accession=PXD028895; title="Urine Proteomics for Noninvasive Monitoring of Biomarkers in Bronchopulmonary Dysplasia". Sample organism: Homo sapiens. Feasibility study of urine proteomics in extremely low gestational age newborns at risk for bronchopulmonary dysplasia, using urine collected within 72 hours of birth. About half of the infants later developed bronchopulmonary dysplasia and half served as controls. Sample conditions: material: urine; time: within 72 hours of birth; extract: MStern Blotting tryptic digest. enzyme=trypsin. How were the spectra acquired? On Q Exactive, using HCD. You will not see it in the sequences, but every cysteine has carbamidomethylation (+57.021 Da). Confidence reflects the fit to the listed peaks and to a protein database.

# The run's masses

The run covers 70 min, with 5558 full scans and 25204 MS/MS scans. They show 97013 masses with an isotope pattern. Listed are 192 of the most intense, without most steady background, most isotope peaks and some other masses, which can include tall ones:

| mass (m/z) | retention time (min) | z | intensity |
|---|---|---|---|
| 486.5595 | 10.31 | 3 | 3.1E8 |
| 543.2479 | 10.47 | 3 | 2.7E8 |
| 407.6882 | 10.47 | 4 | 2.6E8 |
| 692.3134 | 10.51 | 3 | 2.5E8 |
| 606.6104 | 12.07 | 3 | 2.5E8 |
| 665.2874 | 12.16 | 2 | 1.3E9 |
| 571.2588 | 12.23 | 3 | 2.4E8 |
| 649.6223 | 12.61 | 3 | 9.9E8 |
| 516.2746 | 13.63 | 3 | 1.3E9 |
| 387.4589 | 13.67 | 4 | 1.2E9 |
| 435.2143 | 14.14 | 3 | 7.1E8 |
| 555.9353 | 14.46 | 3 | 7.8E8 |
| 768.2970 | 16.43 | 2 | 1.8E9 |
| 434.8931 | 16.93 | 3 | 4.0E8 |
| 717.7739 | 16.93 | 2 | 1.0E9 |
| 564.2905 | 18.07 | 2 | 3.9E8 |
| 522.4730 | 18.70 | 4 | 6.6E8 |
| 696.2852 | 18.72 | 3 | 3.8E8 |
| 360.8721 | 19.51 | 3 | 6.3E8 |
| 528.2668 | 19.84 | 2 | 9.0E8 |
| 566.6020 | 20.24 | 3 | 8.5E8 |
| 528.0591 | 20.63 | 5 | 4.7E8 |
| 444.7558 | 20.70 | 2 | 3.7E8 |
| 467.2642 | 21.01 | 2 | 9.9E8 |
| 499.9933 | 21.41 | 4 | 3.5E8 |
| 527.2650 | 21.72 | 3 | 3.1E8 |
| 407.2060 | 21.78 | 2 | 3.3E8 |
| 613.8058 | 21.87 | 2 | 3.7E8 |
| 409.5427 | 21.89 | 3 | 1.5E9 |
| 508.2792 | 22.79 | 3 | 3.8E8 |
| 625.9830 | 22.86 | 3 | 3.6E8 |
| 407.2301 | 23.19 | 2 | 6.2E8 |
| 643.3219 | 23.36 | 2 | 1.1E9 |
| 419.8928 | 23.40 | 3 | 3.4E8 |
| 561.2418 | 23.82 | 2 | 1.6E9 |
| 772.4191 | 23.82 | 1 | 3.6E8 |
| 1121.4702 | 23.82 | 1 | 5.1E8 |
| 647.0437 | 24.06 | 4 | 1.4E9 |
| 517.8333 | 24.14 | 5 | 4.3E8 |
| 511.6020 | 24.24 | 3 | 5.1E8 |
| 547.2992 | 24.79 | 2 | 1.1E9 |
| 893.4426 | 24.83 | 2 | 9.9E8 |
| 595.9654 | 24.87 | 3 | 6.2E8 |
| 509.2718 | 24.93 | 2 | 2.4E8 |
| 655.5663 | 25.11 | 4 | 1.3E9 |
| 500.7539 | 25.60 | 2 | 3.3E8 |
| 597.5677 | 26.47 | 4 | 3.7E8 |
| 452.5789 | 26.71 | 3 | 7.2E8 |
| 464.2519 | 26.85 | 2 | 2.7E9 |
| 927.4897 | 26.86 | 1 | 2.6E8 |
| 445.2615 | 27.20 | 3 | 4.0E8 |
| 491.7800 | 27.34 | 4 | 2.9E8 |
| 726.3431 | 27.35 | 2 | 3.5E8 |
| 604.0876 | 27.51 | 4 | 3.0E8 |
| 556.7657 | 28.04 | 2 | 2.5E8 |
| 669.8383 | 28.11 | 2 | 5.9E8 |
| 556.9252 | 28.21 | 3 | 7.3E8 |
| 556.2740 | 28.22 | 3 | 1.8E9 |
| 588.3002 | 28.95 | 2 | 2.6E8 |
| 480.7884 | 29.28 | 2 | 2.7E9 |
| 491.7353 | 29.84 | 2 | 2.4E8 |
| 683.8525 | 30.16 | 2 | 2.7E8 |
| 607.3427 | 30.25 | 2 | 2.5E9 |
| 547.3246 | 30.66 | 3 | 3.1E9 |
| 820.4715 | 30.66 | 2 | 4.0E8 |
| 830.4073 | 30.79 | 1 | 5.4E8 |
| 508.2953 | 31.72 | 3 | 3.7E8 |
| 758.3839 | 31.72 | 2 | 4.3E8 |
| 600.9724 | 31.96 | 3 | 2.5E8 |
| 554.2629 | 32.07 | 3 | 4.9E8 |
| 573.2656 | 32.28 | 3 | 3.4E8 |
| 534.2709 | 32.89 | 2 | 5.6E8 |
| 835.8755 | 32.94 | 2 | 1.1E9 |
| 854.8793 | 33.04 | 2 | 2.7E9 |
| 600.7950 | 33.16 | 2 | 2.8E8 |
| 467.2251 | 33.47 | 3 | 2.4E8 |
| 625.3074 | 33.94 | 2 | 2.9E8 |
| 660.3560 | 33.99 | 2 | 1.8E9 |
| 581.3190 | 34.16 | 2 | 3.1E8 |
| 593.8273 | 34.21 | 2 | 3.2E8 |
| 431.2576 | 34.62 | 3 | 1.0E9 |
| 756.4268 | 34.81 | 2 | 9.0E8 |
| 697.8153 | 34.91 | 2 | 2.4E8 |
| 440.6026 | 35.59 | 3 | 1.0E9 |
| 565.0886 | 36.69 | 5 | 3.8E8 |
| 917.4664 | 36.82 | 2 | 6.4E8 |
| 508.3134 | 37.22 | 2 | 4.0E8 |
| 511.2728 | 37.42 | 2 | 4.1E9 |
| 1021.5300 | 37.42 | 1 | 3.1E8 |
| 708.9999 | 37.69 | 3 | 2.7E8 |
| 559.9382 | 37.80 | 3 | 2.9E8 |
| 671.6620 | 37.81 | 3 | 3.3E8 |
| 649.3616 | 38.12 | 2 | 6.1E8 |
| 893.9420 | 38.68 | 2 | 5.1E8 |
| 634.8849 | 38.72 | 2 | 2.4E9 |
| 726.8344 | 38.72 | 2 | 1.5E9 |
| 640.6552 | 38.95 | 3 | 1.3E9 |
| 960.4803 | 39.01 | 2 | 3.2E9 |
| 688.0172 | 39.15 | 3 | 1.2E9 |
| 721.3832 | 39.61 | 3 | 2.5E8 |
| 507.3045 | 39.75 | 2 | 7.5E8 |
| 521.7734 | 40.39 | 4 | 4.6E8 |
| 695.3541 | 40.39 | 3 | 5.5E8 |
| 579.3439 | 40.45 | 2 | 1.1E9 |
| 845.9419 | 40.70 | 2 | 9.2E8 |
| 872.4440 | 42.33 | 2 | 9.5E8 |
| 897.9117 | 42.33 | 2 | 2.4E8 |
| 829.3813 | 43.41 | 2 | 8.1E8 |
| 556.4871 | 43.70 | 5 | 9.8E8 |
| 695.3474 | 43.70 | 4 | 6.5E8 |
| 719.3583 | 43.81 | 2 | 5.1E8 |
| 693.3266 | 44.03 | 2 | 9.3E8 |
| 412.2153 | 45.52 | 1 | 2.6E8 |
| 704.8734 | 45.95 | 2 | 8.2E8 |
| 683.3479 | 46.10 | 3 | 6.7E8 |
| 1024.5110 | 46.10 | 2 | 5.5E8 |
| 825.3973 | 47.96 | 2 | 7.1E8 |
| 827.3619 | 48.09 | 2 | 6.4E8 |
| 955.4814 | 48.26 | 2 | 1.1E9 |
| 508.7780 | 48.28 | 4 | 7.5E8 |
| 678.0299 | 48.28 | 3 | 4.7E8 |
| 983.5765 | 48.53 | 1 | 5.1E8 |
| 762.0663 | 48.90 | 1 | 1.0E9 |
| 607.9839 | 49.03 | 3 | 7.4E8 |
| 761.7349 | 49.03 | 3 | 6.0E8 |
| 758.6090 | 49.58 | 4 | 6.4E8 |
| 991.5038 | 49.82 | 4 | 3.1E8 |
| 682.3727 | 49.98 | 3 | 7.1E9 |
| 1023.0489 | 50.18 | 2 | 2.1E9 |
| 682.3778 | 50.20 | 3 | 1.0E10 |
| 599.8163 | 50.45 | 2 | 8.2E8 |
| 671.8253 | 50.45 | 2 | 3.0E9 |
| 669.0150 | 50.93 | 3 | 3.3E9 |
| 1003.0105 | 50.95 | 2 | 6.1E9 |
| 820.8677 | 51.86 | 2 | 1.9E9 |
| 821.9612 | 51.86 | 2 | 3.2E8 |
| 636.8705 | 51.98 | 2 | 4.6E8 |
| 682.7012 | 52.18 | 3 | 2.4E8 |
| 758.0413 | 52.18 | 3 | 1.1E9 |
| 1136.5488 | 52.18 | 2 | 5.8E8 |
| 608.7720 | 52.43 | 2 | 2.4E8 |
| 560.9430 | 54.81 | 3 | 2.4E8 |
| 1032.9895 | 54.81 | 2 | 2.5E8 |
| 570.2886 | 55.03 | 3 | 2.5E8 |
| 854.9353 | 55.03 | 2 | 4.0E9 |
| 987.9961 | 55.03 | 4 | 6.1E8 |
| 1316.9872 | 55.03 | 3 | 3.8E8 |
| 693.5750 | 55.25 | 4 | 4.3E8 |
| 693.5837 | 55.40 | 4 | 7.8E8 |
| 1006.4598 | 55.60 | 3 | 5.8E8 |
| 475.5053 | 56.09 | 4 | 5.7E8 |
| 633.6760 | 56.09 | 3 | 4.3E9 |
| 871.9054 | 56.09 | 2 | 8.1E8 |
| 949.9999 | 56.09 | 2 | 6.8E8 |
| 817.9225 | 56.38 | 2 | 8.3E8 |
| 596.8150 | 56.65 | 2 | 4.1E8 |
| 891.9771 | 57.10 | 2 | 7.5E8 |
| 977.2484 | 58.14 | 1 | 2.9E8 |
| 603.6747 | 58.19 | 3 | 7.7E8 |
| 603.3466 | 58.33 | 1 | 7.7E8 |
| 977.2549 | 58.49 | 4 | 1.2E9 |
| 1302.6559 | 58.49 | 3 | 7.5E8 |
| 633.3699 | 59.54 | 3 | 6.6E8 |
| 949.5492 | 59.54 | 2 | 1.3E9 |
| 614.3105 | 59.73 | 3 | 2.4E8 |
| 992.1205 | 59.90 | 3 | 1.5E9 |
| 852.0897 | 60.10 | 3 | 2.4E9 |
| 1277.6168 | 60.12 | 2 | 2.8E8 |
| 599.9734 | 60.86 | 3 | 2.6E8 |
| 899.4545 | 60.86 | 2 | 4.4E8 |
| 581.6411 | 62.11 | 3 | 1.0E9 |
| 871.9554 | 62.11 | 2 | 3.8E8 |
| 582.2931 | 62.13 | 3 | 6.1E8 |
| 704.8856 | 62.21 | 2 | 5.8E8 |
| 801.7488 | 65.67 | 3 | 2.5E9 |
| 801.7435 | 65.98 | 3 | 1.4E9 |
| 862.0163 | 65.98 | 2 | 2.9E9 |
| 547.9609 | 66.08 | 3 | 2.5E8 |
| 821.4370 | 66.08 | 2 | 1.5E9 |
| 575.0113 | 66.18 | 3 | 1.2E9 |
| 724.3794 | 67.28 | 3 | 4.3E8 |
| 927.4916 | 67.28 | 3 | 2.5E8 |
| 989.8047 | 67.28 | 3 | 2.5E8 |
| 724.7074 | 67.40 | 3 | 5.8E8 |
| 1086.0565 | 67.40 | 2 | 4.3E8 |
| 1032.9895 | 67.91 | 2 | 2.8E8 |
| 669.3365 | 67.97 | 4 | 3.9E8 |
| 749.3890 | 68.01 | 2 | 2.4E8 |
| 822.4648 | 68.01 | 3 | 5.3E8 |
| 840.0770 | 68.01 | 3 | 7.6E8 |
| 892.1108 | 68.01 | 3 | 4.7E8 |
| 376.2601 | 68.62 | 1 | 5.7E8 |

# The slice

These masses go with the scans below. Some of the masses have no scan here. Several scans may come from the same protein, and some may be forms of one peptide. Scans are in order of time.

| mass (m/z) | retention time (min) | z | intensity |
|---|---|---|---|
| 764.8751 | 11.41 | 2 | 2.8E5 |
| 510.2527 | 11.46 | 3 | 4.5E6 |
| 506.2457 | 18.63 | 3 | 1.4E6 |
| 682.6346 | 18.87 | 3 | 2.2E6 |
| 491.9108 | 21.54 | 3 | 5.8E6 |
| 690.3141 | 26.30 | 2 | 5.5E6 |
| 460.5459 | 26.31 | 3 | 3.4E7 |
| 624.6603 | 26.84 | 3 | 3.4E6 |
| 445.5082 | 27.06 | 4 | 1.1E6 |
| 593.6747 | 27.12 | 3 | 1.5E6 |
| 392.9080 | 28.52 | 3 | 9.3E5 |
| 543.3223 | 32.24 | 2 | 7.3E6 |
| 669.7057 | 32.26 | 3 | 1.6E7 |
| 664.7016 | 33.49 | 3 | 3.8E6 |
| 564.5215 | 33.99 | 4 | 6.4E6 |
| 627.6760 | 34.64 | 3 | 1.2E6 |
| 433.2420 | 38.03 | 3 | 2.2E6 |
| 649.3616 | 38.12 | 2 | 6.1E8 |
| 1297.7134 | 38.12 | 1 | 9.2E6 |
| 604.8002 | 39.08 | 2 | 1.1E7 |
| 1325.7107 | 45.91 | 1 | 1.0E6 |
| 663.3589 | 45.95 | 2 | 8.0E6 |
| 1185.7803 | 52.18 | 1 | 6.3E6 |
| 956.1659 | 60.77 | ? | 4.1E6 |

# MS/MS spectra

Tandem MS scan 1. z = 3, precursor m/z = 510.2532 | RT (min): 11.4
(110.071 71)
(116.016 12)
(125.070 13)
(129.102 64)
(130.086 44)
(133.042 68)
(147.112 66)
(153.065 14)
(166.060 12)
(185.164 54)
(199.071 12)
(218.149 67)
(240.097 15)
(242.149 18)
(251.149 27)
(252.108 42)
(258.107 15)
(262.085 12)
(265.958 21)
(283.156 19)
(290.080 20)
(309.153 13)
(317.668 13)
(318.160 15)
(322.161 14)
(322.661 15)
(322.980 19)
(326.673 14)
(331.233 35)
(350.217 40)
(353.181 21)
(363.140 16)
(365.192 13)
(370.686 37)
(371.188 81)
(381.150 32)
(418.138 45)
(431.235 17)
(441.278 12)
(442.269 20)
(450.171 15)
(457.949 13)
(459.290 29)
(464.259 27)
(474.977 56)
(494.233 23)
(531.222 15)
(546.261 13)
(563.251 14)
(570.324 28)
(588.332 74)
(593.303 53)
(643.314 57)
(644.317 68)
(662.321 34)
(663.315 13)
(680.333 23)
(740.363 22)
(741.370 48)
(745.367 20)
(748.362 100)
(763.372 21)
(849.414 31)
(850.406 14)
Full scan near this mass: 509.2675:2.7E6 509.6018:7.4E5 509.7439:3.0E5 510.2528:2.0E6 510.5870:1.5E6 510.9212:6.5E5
Sequence: VIHNESTCEQLAK (confidence 0.99)
Identified fragments:
- 147.112: y1
- 218.149: y2
- 331.233: y3
- 459.290: y4
- 588.332: y5
- 748.362: y6
- 849.414: y7
- 350.217: b3
- 464.259: b4
- 593.303: b5
- 680.333: b6
- 129.102: y1-H2O
- 130.086: y1-NH3
- 441.278: y4-H2O
- 442.269: y4-NH3
- 570.324: y5-H2O
- 662.321: b6-H2O
- 763.372: b7-H2O
- 185.164: a2
- 240.097: int(EQ-H2O)
- 242.149: int(QL)
- 251.149: int(IH)
- 252.108: int(HN)
- 258.107: int(EQ)
- 262.085: int(TC)
- 290.080: int(CE)
- 353.181: int(EQL-H2O)
- 363.140: int(HNE-H2O)
- 365.192: int(IHN)
- 371.188: int(EQL)
- 381.150: int(HNE)
- 418.138: int(CEQ)
- 494.233: int(IHNE)
- 531.222: int(CEQL)
- 110.071: immonium H
- 133.042: immonium C(cam)

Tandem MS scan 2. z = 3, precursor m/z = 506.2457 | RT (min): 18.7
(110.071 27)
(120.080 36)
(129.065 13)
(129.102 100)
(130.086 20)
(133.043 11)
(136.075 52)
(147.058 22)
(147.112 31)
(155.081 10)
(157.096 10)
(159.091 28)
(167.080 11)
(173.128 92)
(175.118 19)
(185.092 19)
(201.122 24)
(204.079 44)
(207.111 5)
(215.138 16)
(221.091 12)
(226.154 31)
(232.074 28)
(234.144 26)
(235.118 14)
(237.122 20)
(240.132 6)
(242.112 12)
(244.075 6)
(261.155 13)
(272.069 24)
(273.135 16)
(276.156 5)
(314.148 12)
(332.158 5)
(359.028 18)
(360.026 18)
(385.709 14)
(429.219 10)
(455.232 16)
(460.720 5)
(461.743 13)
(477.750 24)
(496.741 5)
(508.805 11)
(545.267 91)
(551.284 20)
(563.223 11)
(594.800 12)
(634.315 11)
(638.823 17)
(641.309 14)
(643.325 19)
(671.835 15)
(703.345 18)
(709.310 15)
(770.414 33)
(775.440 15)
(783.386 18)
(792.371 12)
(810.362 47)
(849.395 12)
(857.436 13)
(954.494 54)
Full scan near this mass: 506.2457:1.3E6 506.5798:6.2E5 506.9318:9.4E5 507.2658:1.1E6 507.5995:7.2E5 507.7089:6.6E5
Sequence: [Carbamyl]-MGPSFPSPKPGSER (confidence 0.80)
Identified fragments:
- 175.118: y1
- 545.267: y5
- 273.135: y5^2
- 770.414: y7
- 385.709: y7^2
- 857.436: y8
- 429.219: y8^2
- 954.494: y9
- 477.750: y9^2
- 551.284: y10^2
- 594.800: y11^2
- 643.325: y12^2
- 671.835: y13^2
- 232.074: b2
- 563.223: b5
- 634.315: y12-H2O^2
- 147.058: a1
- 204.079: a2
- 242.112: int(GPS)
- 314.148: int(PSF-H2O)
- 332.158: int(PSF)
- 120.080: immonium F

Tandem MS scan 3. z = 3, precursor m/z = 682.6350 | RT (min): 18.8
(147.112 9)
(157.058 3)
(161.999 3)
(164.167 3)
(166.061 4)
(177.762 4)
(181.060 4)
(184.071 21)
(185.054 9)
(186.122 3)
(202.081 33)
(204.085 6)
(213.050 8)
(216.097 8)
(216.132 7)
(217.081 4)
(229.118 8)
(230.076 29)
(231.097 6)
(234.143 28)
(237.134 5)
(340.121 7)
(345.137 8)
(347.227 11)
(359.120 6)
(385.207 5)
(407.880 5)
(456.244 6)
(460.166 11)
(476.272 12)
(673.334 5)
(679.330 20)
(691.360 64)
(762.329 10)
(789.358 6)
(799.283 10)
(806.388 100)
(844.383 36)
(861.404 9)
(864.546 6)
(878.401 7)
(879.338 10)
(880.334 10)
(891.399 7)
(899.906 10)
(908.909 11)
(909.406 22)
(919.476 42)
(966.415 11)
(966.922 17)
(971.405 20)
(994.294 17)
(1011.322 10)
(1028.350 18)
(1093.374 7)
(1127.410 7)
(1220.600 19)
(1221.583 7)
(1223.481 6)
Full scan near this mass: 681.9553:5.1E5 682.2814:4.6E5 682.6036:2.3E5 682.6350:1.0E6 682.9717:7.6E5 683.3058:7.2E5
Sequence: NDESNEHSDVIDSQELSK (confidence 0.99)
Identified fragments:
- 147.112: y1
- 234.143: y2
- 347.227: y3
- 476.272: y4
- 691.360: y6
- 806.388: y7
- 919.476: y8
- 1220.600: y11
- 679.330: y12^2
- 844.383: y15^2
- 908.909: y16^2
- 966.415: y17^2
- 230.076: b2
- 359.120: b3
- 1028.350: b9
- 1127.410: b10
- 216.132: y2-H2O
- 789.358: y7-NH3
- 899.906: y16-H2O^2
- 213.050: b2-NH3
- 1011.322: b9-NH3
- 1223.481: b11-NH3
- 202.081: a2
- 216.097: int(SQ)
- 217.081: int(ES)
- 229.118: int(ID)
- 340.121: int(HSD)
- 345.137: int(SQE)
- 460.166: int(ESNE)
- 909.406: y16^2 M+1
- 966.922: y17^2 M+1

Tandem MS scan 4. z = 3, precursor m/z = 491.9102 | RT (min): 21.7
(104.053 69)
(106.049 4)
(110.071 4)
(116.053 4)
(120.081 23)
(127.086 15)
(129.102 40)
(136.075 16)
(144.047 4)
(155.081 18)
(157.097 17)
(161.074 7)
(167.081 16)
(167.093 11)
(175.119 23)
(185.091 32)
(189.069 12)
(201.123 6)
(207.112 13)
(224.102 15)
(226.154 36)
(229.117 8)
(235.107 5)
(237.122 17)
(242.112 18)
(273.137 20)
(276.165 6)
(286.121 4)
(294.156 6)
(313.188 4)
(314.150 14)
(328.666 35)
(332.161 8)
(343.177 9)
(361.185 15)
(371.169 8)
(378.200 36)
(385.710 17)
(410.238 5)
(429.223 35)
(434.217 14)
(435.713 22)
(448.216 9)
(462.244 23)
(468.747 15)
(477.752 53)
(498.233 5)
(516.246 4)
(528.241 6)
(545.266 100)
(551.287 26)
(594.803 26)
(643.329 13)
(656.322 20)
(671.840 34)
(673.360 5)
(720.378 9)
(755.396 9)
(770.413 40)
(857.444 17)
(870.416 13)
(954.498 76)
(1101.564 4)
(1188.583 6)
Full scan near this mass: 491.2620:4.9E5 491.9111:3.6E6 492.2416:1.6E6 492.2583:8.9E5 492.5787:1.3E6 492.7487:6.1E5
Sequence: MGPSFPSPKPGSER (confidence 0.99)
Identified fragments:
- 175.119: y1
- 448.216: y4
- 545.266: y5
- 273.137: y5^2
- 673.360: y6
- 770.413: y7
- 385.710: y7^2
- 857.444: y8
- 429.223: y8^2
- 954.498: y9
- 477.752: y9^2
- 1101.564: y10
- 551.287: y10^2
- 594.803: y11^2
- 643.329: y12^2
- 671.840: y13^2
- 189.069: b2
- 286.121: b3
- 528.241: y5-NH3
- 468.747: y9-H2O^2
- 161.074: a2
- 127.086: int(GP-CO)
- 155.081: int(GP)
- 157.097: int(PS-CO)
- 167.081: int(PS-H2O)
- 185.091: int(PS)
- 207.112: int(SF-CO)
- 224.102: int(GPS-H2O)
- 226.154: int(PK)
- 235.107: int(SF)
- 242.112: int(GPS)
- 313.188: int(SPK)
- 314.150: int(PSF-H2O)
- 332.161: int(PSF)
- 410.238: int(PSPK)
- 516.246: int(PSFPS)
- 104.053: immonium M
- 120.081: immonium F

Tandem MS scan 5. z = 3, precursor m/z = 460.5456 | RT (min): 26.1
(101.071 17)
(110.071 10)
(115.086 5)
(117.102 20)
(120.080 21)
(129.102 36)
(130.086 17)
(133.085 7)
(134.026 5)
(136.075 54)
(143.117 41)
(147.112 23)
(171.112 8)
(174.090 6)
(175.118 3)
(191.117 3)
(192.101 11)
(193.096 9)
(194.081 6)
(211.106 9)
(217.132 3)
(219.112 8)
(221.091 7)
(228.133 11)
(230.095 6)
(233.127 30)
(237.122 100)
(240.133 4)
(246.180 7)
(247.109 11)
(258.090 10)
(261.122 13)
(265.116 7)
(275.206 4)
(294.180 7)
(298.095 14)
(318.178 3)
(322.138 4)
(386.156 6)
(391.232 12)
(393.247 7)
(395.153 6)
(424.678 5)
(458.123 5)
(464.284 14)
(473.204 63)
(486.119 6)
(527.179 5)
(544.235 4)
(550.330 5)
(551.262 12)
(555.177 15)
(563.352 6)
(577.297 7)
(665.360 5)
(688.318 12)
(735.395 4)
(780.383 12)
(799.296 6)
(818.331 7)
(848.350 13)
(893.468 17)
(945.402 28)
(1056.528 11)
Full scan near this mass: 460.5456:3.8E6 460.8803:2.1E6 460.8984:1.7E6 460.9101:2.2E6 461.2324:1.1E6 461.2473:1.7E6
Sequence: TYGLPCHCPFK (confidence 0.99)
Identified fragments:
- 147.112: y1
- 294.180: y2
- 391.232: y3
- 551.262: y4
- 688.318: y5
- 848.350: y6
- 424.678: y6^2
- 945.402: y7
- 473.204: y7^2
- 265.116: b2
- 322.138: b3
- 129.102: y1-H2O
- 130.086: y1-NH3
- 247.109: b2-H2O
- 237.122: a2
- 143.117: int(GL-CO)
- 171.112: int(GL)
- 193.096: int(YG-CO)
- 221.091: int(YG)
- 230.095: int(PC-CO)
- 258.090: int(PC)
- 298.095: int(CH)
- 458.123: int(CHC)
- 555.177: int(PCHC)
- 799.296: int(PCHCPF)
- 110.071: immonium H
- 120.080: immonium F
- 136.075: immonium Y
Looks chimeric with: VQPYLDDFQKK, 3+, precursor 460.91. Ions: b2 228.133, y2 275.206, y4 550.330, y5 665.360, y6 780.383, y7 893.468, y8 1056.528

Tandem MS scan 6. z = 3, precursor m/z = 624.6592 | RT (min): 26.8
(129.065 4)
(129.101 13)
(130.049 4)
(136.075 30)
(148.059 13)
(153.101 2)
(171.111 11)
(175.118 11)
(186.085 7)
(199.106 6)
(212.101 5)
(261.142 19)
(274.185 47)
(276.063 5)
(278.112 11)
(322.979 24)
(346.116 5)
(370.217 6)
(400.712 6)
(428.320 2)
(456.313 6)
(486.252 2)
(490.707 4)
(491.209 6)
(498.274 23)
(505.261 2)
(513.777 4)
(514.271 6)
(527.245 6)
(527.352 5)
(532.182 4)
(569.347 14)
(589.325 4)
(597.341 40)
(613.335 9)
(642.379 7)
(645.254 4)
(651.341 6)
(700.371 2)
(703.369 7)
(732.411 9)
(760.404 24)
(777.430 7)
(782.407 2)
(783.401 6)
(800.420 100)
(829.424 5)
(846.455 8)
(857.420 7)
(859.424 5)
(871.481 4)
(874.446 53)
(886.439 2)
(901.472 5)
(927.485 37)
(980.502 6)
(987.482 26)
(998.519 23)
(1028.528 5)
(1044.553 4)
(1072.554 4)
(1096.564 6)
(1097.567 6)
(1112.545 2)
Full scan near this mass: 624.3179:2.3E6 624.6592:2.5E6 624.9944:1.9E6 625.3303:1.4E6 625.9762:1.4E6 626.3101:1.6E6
Sequence: RNVQVYNPTPNSLDVR (confidence 0.99)
Identified fragments:
- 175.118: y1
- 274.185: y2
- 589.325: y5
- 703.369: y6
- 800.420: y7
- 400.712: y7^2
- 901.472: y8
- 998.519: y9
- 370.217: b3
- 498.274: b4
- 597.341: b5
- 760.404: b6
- 874.446: b7
- 486.252: b8^2
- 1072.554: b9
- 782.407: y7-H2O
- 783.401: y7-NH3
- 980.502: y9-H2O
- 857.420: b7-NH3
- 569.347: a5
- 732.411: a6
- 846.455: a7
- 1044.553: a9
- 171.111: int(PT-CO)
- 199.106: int(PT)
- 212.101: int(NP)
- 278.112: int(YN)
- 527.245: int(PNSLD)
- 136.075: immonium Y

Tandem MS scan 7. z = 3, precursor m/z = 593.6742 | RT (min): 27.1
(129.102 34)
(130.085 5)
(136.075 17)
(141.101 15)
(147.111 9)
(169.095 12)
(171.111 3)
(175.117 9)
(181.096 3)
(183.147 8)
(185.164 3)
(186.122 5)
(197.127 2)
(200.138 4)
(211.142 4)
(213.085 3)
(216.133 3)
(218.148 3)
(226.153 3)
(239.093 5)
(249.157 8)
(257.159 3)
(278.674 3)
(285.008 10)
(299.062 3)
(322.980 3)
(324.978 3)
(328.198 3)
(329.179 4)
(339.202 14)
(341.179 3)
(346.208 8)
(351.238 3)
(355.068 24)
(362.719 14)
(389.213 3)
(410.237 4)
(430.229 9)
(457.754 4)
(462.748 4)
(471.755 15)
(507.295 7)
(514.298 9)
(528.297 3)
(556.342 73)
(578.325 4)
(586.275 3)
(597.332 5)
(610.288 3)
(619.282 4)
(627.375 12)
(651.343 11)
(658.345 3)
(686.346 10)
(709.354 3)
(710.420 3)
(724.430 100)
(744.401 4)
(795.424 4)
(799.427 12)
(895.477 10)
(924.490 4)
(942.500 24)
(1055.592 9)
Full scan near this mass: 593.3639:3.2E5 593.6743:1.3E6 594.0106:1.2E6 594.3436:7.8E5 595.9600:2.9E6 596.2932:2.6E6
Sequence: AGKPKDPTFIPAPIQAK (confidence 0.99)
Identified fragments:
- 147.111: y1
- 218.148: y2
- 346.208: y3
- 556.342: y5
- 278.674: y5^2
- 627.375: y6
- 724.430: y7
- 362.719: y7^2
- 257.159: b3
- 597.332: b6
- 795.424: b8
- 942.500: b9
- 471.755: b9^2
- 1055.592: b10
- 528.297: b10^2
- 129.102: y1-H2O
- 130.085: y1-NH3
- 200.138: y2-H2O
- 328.198: y3-H2O
- 329.179: y3-NH3
- 169.095: b4-NH3^2
- 389.213: b8-H2O^2
- 924.490: b9-H2O
- 462.748: b9-H2O^2
- 183.147: int(IP-CO)
- 186.122: int(GK)
- 211.142: int(IP)
- 213.085: int(DP)
- 226.153: int(KP)
- 339.202: int(PIQ)
- 341.179: int(PKD)
- 410.237: int(APIQ)
- 578.325: int(PAPIQA)
- 686.346: int(PKDPTF)

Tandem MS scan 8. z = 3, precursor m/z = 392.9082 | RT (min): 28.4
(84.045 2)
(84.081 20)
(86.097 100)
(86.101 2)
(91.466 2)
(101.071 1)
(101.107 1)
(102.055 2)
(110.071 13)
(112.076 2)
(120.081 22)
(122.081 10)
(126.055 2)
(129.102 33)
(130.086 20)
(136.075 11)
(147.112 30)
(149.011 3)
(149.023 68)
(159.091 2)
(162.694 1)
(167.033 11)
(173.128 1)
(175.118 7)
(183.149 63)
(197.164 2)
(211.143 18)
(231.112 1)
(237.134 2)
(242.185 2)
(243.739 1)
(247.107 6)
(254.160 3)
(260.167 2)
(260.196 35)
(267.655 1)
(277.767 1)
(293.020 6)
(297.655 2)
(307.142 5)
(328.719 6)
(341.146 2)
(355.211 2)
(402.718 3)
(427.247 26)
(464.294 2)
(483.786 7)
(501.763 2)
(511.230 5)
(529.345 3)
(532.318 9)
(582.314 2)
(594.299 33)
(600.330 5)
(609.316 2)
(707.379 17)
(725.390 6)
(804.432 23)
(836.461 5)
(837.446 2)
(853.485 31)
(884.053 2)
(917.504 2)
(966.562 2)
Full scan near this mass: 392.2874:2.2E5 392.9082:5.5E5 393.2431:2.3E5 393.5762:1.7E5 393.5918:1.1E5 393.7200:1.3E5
Sequence: LPLPRPQDLK (confidence 0.99)
Identified fragments:
- 147.112: y1
- 260.196: y2
- 600.330: y5
- 853.485: y7
- 427.247: y7^2
- 966.562: y8
- 483.786: y8^2
- 532.318: y9^2
- 355.211: y9^3
- 211.143: b2
- 917.504: b8
- 129.102: y1-H2O
- 130.086: y1-NH3
- 242.185: y2-H2O
- 582.314: y5-H2O
- 836.461: y7-NH3
- 328.719: b6-H2O^2
- 183.149: a2
- 254.160: int(PR)
- 341.146: int(PQD)
- 464.294: int(PLPR)
- 594.299: int(PRPQD)
- 707.379: int(PRPQDL)
- 84.045: immonium Q-NH3
- 84.081: immonium K-NH3
- 86.097: immonium L/I
- 101.071: immonium Q
- 101.107: immonium K

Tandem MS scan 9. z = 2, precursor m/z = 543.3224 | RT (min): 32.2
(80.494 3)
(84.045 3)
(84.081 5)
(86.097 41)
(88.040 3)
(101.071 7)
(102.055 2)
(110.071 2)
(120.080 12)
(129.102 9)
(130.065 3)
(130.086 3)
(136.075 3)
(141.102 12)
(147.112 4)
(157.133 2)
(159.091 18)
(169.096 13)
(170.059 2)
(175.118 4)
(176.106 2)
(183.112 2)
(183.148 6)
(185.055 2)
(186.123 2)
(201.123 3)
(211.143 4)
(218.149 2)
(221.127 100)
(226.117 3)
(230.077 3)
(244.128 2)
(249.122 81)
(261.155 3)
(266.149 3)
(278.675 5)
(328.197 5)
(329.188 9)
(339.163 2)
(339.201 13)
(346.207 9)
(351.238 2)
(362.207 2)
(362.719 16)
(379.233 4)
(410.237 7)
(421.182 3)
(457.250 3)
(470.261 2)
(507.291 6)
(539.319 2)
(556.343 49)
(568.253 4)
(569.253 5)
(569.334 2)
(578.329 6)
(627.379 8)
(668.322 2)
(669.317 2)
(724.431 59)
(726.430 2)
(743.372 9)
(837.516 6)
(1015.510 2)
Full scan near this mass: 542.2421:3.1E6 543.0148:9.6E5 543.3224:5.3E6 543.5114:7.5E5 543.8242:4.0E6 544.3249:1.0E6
Compared with scan 7, the neutral mass is about 693.37 Da lighter. Recurring here: scan 7's y1, y2, y3, y5, y5^2, y6, y7 and y7^2. Moved by the same mass: that scan's b9 to 249.122 (b2 here).
Sequence: TFIPAPIQAK (confidence 0.99)
Identified fragments:
- 147.112: y1
- 218.149: y2
- 346.207: y3
- 556.343: y5
- 278.675: y5^2
- 627.379: y6
- 724.431: y7
- 362.719: y7^2
- 837.516: y8
- 249.122: b2
- 362.207: b3
- 129.102: y1-H2O
- 130.086: y1-NH3
- 201.123: y2-NH3
- 328.197: y3-H2O
- 539.319: y5-NH3
- 221.127: a2
- 141.102: int(PA-CO)
- 169.096: int(PA)
- 183.148: int(IP-CO)
- 211.143: int(IP)
- 266.149: int(PAP)
- 339.201: int(PIQ)
- 379.233: int(IPAP)
- 410.237: int(APIQ)
- 507.291: int(PAPIQ)
- 578.329: int(PAPIQA)
- 84.045: immonium Q-NH3
- 84.081: immonium K-NH3
- 86.097: immonium L/I
- 101.071: immonium Q
- 120.080: immonium F

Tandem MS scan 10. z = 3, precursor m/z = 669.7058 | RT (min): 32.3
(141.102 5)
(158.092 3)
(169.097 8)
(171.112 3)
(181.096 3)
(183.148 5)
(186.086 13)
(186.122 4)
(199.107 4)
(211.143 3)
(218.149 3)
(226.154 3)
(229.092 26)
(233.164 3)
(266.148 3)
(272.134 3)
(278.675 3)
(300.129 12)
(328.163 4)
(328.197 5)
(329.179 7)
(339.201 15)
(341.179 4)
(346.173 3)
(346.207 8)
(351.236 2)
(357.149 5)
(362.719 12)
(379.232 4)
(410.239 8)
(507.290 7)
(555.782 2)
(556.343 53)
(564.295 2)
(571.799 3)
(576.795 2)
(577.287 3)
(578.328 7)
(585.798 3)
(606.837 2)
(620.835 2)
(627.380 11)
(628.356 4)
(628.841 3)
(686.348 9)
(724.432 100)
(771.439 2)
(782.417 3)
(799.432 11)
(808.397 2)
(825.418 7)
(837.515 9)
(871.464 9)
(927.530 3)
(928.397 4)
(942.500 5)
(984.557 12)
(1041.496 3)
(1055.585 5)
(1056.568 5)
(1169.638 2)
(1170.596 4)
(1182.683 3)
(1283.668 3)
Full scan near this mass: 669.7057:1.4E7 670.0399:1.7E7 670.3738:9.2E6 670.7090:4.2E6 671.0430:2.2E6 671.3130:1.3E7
Sequence: unknown

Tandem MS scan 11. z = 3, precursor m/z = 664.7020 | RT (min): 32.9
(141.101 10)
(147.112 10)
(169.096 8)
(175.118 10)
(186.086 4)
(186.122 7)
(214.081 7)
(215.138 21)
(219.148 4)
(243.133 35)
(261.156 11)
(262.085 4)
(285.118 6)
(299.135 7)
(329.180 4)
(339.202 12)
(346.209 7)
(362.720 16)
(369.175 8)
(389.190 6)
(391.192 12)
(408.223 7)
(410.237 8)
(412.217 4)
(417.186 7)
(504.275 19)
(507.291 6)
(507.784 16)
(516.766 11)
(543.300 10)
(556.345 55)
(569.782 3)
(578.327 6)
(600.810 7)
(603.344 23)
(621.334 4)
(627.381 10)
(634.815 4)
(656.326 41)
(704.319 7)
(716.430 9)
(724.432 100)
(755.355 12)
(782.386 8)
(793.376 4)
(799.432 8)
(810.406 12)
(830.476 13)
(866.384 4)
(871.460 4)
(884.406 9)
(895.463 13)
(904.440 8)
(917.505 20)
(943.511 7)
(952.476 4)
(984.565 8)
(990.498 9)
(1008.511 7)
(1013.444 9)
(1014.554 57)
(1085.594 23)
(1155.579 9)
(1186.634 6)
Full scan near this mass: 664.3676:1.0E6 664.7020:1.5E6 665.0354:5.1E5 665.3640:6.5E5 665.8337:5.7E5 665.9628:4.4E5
Compared with scan 7, the neutral mass is about 213.08 Da heavier. Shared peaks include scan 7's y1, y3, y5, y6, y7 and y7^2. Shifted by that mass: that scan's b6 to 810.406 (b8 here), b8 to 1008.511 (b10 here), b9 to 1155.579 (b11 here).
Sequence: [Formyl]-ANAGKPKDPTFIPAPIQAK (confidence 0.85)
Identified fragments:
- 147.112: y1
- 346.209: y3
- 556.345: y5
- 627.381: y6
- 724.432: y7
- 362.720: y7^2
- 214.081: b2
- 285.118: b3
- 810.406: b8
- 1008.511: b10
- 1155.579: b11
- 329.180: y3-NH3
- 793.376: b8-NH3
- 990.498: b10-H2O
- 569.782: b11-NH3^2
- 186.086: a2
- 339.202: int(PIQ)
- 410.237: int(APIQ)
- 507.291: int(PAPIQ)
- 578.327: int(PAPIQA)

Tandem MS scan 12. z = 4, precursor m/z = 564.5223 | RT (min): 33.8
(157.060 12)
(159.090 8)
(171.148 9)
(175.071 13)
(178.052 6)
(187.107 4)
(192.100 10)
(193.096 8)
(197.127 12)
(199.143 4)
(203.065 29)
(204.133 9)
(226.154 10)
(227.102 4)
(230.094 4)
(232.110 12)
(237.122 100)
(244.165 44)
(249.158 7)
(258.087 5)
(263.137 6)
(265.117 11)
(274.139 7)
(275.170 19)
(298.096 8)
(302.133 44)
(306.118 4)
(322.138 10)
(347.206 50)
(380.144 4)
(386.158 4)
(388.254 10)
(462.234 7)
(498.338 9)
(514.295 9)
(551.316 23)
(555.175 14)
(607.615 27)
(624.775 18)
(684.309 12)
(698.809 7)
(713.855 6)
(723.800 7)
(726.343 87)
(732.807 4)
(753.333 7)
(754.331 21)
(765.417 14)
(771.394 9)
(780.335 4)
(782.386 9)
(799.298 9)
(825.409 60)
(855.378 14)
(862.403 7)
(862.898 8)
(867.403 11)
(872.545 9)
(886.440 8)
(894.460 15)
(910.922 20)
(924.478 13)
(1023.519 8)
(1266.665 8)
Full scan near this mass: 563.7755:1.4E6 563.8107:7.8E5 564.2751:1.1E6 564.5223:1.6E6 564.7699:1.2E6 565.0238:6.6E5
Against scan 5, this peptide measures about 875.45 Da heavier. Shared peaks include scan 5's b2 and b3. Shifted by that mass, divided by the ion's charge: scan 5's y3 to 1266.665 (y11 here), y6^2 to 862.403 (y14^2 here), y7^2 to 910.922 (y15^2 here).
Sequence: TYGLPCHCPFKEGTYSLPK (confidence 0.99)
Identified fragments:
- 244.165: y2
- 765.417: y7
- 894.460: y8
- 1266.665: y11
- 713.855: y12^2
- 782.386: y13^2
- 862.403: y14^2
- 910.922: y15^2
- 607.615: y15^3
- 265.117: b2
- 322.138: b3
- 226.154: y2-H2O
- 237.122: a2
- 462.234: int(FKEG)
- 555.175: int(PCHC)
- 799.298: int(PCHCPF)
- 862.898: y14^2 M+1

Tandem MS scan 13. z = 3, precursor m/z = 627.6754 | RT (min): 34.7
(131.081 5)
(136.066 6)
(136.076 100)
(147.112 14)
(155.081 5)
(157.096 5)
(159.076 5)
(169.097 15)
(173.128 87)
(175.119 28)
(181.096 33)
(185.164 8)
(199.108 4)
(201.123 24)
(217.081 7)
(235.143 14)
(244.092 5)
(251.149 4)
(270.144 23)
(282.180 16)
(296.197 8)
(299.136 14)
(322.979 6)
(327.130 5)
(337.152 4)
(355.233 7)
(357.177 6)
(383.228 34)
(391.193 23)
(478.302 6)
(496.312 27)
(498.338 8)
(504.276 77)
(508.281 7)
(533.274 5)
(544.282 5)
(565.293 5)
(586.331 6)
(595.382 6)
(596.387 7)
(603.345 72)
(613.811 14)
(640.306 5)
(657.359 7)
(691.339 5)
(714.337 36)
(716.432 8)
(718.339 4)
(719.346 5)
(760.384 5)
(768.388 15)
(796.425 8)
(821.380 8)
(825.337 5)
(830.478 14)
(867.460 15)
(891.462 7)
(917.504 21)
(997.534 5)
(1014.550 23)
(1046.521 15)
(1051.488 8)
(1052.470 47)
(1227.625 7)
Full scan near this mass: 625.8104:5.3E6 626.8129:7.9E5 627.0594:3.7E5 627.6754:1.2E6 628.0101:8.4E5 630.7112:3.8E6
Sequence: VKGPGDLEAPSNLVISER (confidence 0.99)
Identified fragments:
- 175.119: y1
- 391.193: y3
- 504.276: y4
- 603.345: y5
- 716.432: y6
- 830.478: y7
- 917.504: y8
- 1014.550: y9
- 891.462: y17^2
- 796.425: b8
- 867.460: b9
- 997.534: y9-NH3
- 299.136: int(PSN)
- 327.130: int(GPGD)

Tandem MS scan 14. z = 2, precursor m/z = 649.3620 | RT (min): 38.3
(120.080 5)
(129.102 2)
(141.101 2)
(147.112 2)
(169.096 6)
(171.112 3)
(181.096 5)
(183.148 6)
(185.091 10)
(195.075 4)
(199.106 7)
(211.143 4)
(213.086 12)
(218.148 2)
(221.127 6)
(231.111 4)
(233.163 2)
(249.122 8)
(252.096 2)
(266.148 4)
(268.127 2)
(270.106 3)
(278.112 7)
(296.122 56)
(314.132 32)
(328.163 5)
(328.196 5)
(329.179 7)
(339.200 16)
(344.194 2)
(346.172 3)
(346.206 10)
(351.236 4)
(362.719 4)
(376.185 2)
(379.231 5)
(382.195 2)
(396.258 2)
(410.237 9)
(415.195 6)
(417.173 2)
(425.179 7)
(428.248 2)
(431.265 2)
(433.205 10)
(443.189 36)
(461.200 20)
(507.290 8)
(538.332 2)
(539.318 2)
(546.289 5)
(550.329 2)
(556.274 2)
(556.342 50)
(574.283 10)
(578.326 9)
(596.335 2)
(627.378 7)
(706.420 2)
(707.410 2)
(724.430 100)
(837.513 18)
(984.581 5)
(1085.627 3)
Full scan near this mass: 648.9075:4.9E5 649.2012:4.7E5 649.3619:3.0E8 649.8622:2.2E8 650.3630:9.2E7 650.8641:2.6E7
Compared with scan 9, the neutral mass is about 212.08 Da heavier. The peaks in common include scan 9's y1, y2, y3, y5, y6, y7, y7^2 and y8. Shifted by that mass: that scan's b2 to 461.200 (b4 here), b3 to 574.283 (b5 here).
Sequence: DPTFIPAPIQAK (confidence 0.99)
Identified fragments:
- 147.112: y1
- 218.148: y2
- 346.206: y3
- 556.342: y5
- 627.378: y6
- 724.430: y7
- 362.719: y7^2
- 837.513: y8
- 984.581: y9
- 1085.627: y10
- 213.086: b2
- 314.132: b3
- 461.200: b4
- 574.283: b5
- 129.102: y1-H2O
- 328.196: y3-H2O
- 329.179: y3-NH3
- 539.318: y5-NH3
- 707.410: y7-NH3
- 195.075: b2-H2O
- 296.122: b3-H2O
- 443.189: b4-H2O
- 556.274: b5-H2O
- 185.091: a2
- 433.205: a4
- 546.289: a5
- 141.101: int(PA-CO)
- 169.096: int(PA)
- 171.112: int(PT-CO)
- 181.096: int(PT-H2O)
- 183.148: int(IP-CO)
- 199.106: int(PT)
- 211.143: int(IP)
- 221.127: int(TF-CO)
- 231.111: int(TF-H2O)
- 249.122: int(TF)
- 266.148: int(PAP)
- 328.163: int(PTF-H2O)
- 339.200: int(PIQ)
- 346.172: int(PTF)
- 379.231: int(IPAP)
- 410.237: int(APIQ)
- 507.290: int(PAPIQ)
- 578.326: int(PAPIQA)
- 120.080: immonium F

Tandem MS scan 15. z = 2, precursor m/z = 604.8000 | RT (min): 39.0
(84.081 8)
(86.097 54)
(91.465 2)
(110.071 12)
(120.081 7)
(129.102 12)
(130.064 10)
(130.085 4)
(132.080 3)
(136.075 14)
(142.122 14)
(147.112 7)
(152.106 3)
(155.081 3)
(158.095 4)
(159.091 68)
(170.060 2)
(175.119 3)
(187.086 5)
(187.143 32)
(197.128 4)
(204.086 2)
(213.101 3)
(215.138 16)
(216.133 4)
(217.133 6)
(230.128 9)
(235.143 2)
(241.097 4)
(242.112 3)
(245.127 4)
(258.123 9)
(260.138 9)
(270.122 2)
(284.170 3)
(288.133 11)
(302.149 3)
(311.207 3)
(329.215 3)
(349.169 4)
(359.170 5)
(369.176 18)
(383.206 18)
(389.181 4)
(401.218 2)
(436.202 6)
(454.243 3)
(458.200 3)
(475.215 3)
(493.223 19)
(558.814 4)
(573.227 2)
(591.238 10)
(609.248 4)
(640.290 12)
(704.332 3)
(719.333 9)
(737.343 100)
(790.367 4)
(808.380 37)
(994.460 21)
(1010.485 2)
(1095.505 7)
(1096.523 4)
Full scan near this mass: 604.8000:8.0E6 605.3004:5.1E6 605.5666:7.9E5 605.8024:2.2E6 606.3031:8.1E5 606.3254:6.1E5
Sequence: ITWAPFGSSDK (confidence 0.99)
Identified fragments:
- 147.112: y1
- 349.169: y3
- 436.202: y4
- 493.223: y5
- 640.290: y6
- 737.343: y7
- 369.176: y7^2
- 808.380: y8
- 994.460: y9
- 1095.505: y10
- 215.138: b2
- 401.218: b3
- 129.102: y1-H2O
- 130.085: y1-NH3
- 475.215: y5-H2O
- 719.333: y7-H2O
- 790.367: y8-H2O
- 197.128: b2-H2O
- 383.206: b3-H2O
- 454.243: b4-H2O
- 187.143: a2
- 217.133: int(PF-CO)
- 230.128: int(WA-CO)
- 245.127: int(PF)
- 258.123: int(WA)
- 260.138: int(TW-CO)
- 270.122: int(TW-H2O)
- 288.133: int(TW)
- 302.149: int(PFG)
- 359.170: int(TWA)
- 389.181: int(PFGS)
- 591.238: int(PFGSSD)
- 84.081: immonium K-NH3
- 86.097: immonium L/I
- 120.081: immonium F
- 159.091: immonium W

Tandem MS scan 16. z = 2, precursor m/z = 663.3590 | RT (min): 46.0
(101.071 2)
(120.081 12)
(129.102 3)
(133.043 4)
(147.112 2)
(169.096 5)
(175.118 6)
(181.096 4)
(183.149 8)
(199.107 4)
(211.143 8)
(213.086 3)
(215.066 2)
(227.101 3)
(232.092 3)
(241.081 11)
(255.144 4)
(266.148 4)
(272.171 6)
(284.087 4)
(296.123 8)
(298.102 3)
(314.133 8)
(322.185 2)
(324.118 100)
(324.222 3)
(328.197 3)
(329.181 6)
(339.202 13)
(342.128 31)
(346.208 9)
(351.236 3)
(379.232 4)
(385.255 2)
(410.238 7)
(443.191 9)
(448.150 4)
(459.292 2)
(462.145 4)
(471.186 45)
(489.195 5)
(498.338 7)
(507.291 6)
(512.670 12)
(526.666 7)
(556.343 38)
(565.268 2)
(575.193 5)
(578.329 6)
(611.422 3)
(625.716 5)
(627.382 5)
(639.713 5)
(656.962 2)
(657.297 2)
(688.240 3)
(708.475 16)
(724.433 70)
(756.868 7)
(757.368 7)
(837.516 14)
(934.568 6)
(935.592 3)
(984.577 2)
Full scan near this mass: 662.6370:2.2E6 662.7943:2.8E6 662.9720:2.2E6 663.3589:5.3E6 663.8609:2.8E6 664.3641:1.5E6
Against scan 14, the neutral mass is about 27.99 Da heavier. The peaks in common include that scan's y1, y3, y5, y6, y7, y8 and y9. Moved by the same mass: that scan's b2 to 241.081, b3 to 342.128, b4 to 489.195.
Sequence: [Formyl]-DPTFIPAPIQAK (confidence 0.90)
Identified fragments:
- 147.112: y1
- 346.208: y3
- 459.292: y4
- 556.343: y5
- 627.382: y6
- 724.433: y7
- 837.516: y8
- 984.577: y9
- 241.081: b2
- 342.128: b3
- 489.195: b4
- 129.102: y1-H2O
- 328.197: y3-H2O
- 329.181: y3-NH3
- 324.118: b3-H2O
- 471.186: b4-H2O
- 213.086: a2
- 314.133: a3
- 169.096: int(PA)
- 181.096: int(PT-H2O)
- 183.149: int(IP-CO)
- 199.107: int(PT)
- 211.143: int(IP)
- 266.148: int(PAP)
- 339.202: int(PIQ)
- 379.232: int(IPAP)
- 410.238: int(APIQ)
- 507.291: int(PAPIQ)
- 578.329: int(PAPIQA)
- 101.071: immonium Q
- 120.081: immonium F

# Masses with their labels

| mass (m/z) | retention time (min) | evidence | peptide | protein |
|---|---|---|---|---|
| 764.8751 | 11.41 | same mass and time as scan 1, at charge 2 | VIHNESTCEQLAK | AGT |
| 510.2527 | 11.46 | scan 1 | VIHNESTCEQLAK | AGT |
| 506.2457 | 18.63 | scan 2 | [Carbamyl]-MGPSFPSPKPGSER (uncertain) | NECTIN2, if the peptide is right |
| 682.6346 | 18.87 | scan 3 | NDESNEHSDVIDSQELSK | SPP1 |
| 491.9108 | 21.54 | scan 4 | MGPSFPSPKPGSER | NECTIN2 |
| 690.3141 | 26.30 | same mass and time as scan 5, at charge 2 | TYGLPCHCPFK | GM2A |
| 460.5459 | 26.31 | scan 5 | TYGLPCHCPFK | GM2A |
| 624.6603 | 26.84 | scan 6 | RNVQVYNPTPNSLDVR | COL12A1 |
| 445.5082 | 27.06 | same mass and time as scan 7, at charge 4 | AGKPKDPTFIPAPIQAK | AGT |
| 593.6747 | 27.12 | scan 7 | AGKPKDPTFIPAPIQAK | AGT |
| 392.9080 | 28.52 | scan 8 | LPLPRPQDLK | COL12A1 |
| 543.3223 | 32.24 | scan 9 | TFIPAPIQAK | AGT |
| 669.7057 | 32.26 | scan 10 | not assigned | - |
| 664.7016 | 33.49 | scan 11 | [Formyl]-ANAGKPKDPTFIPAPIQAK | AGT |
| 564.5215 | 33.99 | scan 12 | TYGLPCHCPFKEGTYSLPK | GM2A |
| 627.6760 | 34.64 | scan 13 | VKGPGDLEAPSNLVISER | COL12A1 |
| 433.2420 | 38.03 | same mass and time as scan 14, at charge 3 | DPTFIPAPIQAK | AGT |
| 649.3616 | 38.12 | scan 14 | DPTFIPAPIQAK | AGT |
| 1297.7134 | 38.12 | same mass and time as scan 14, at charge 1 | DPTFIPAPIQAK | AGT |
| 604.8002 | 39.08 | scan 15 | ITWAPFGSSDK | COL12A1 |
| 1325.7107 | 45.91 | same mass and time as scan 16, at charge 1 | [Formyl]-DPTFIPAPIQAK | AGT |
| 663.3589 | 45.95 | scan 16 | [Formyl]-DPTFIPAPIQAK | AGT |
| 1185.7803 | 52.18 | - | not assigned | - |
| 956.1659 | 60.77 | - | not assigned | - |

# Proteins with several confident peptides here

- Scans 1, 7, 9, 11, 14 and 16: 5 peptides of Angiotensinogen (AGT, P01019). These scans cover residues 35-66 of its 476 residues.
- Scans 5 and 12: 2 peptides of Ganglioside GM2 activator (GM2A, P17900). These scans cover residues 131-149 of its 193 residues.
- Scans 6, 8, 13 and 15: 4 peptides of Collagen alpha-1(XII) chain (COL12A1, Q99715). These scans cover residues 1379-1396, 1564-1573, 1687-1697 and 1938-1953 of its 3063 residues.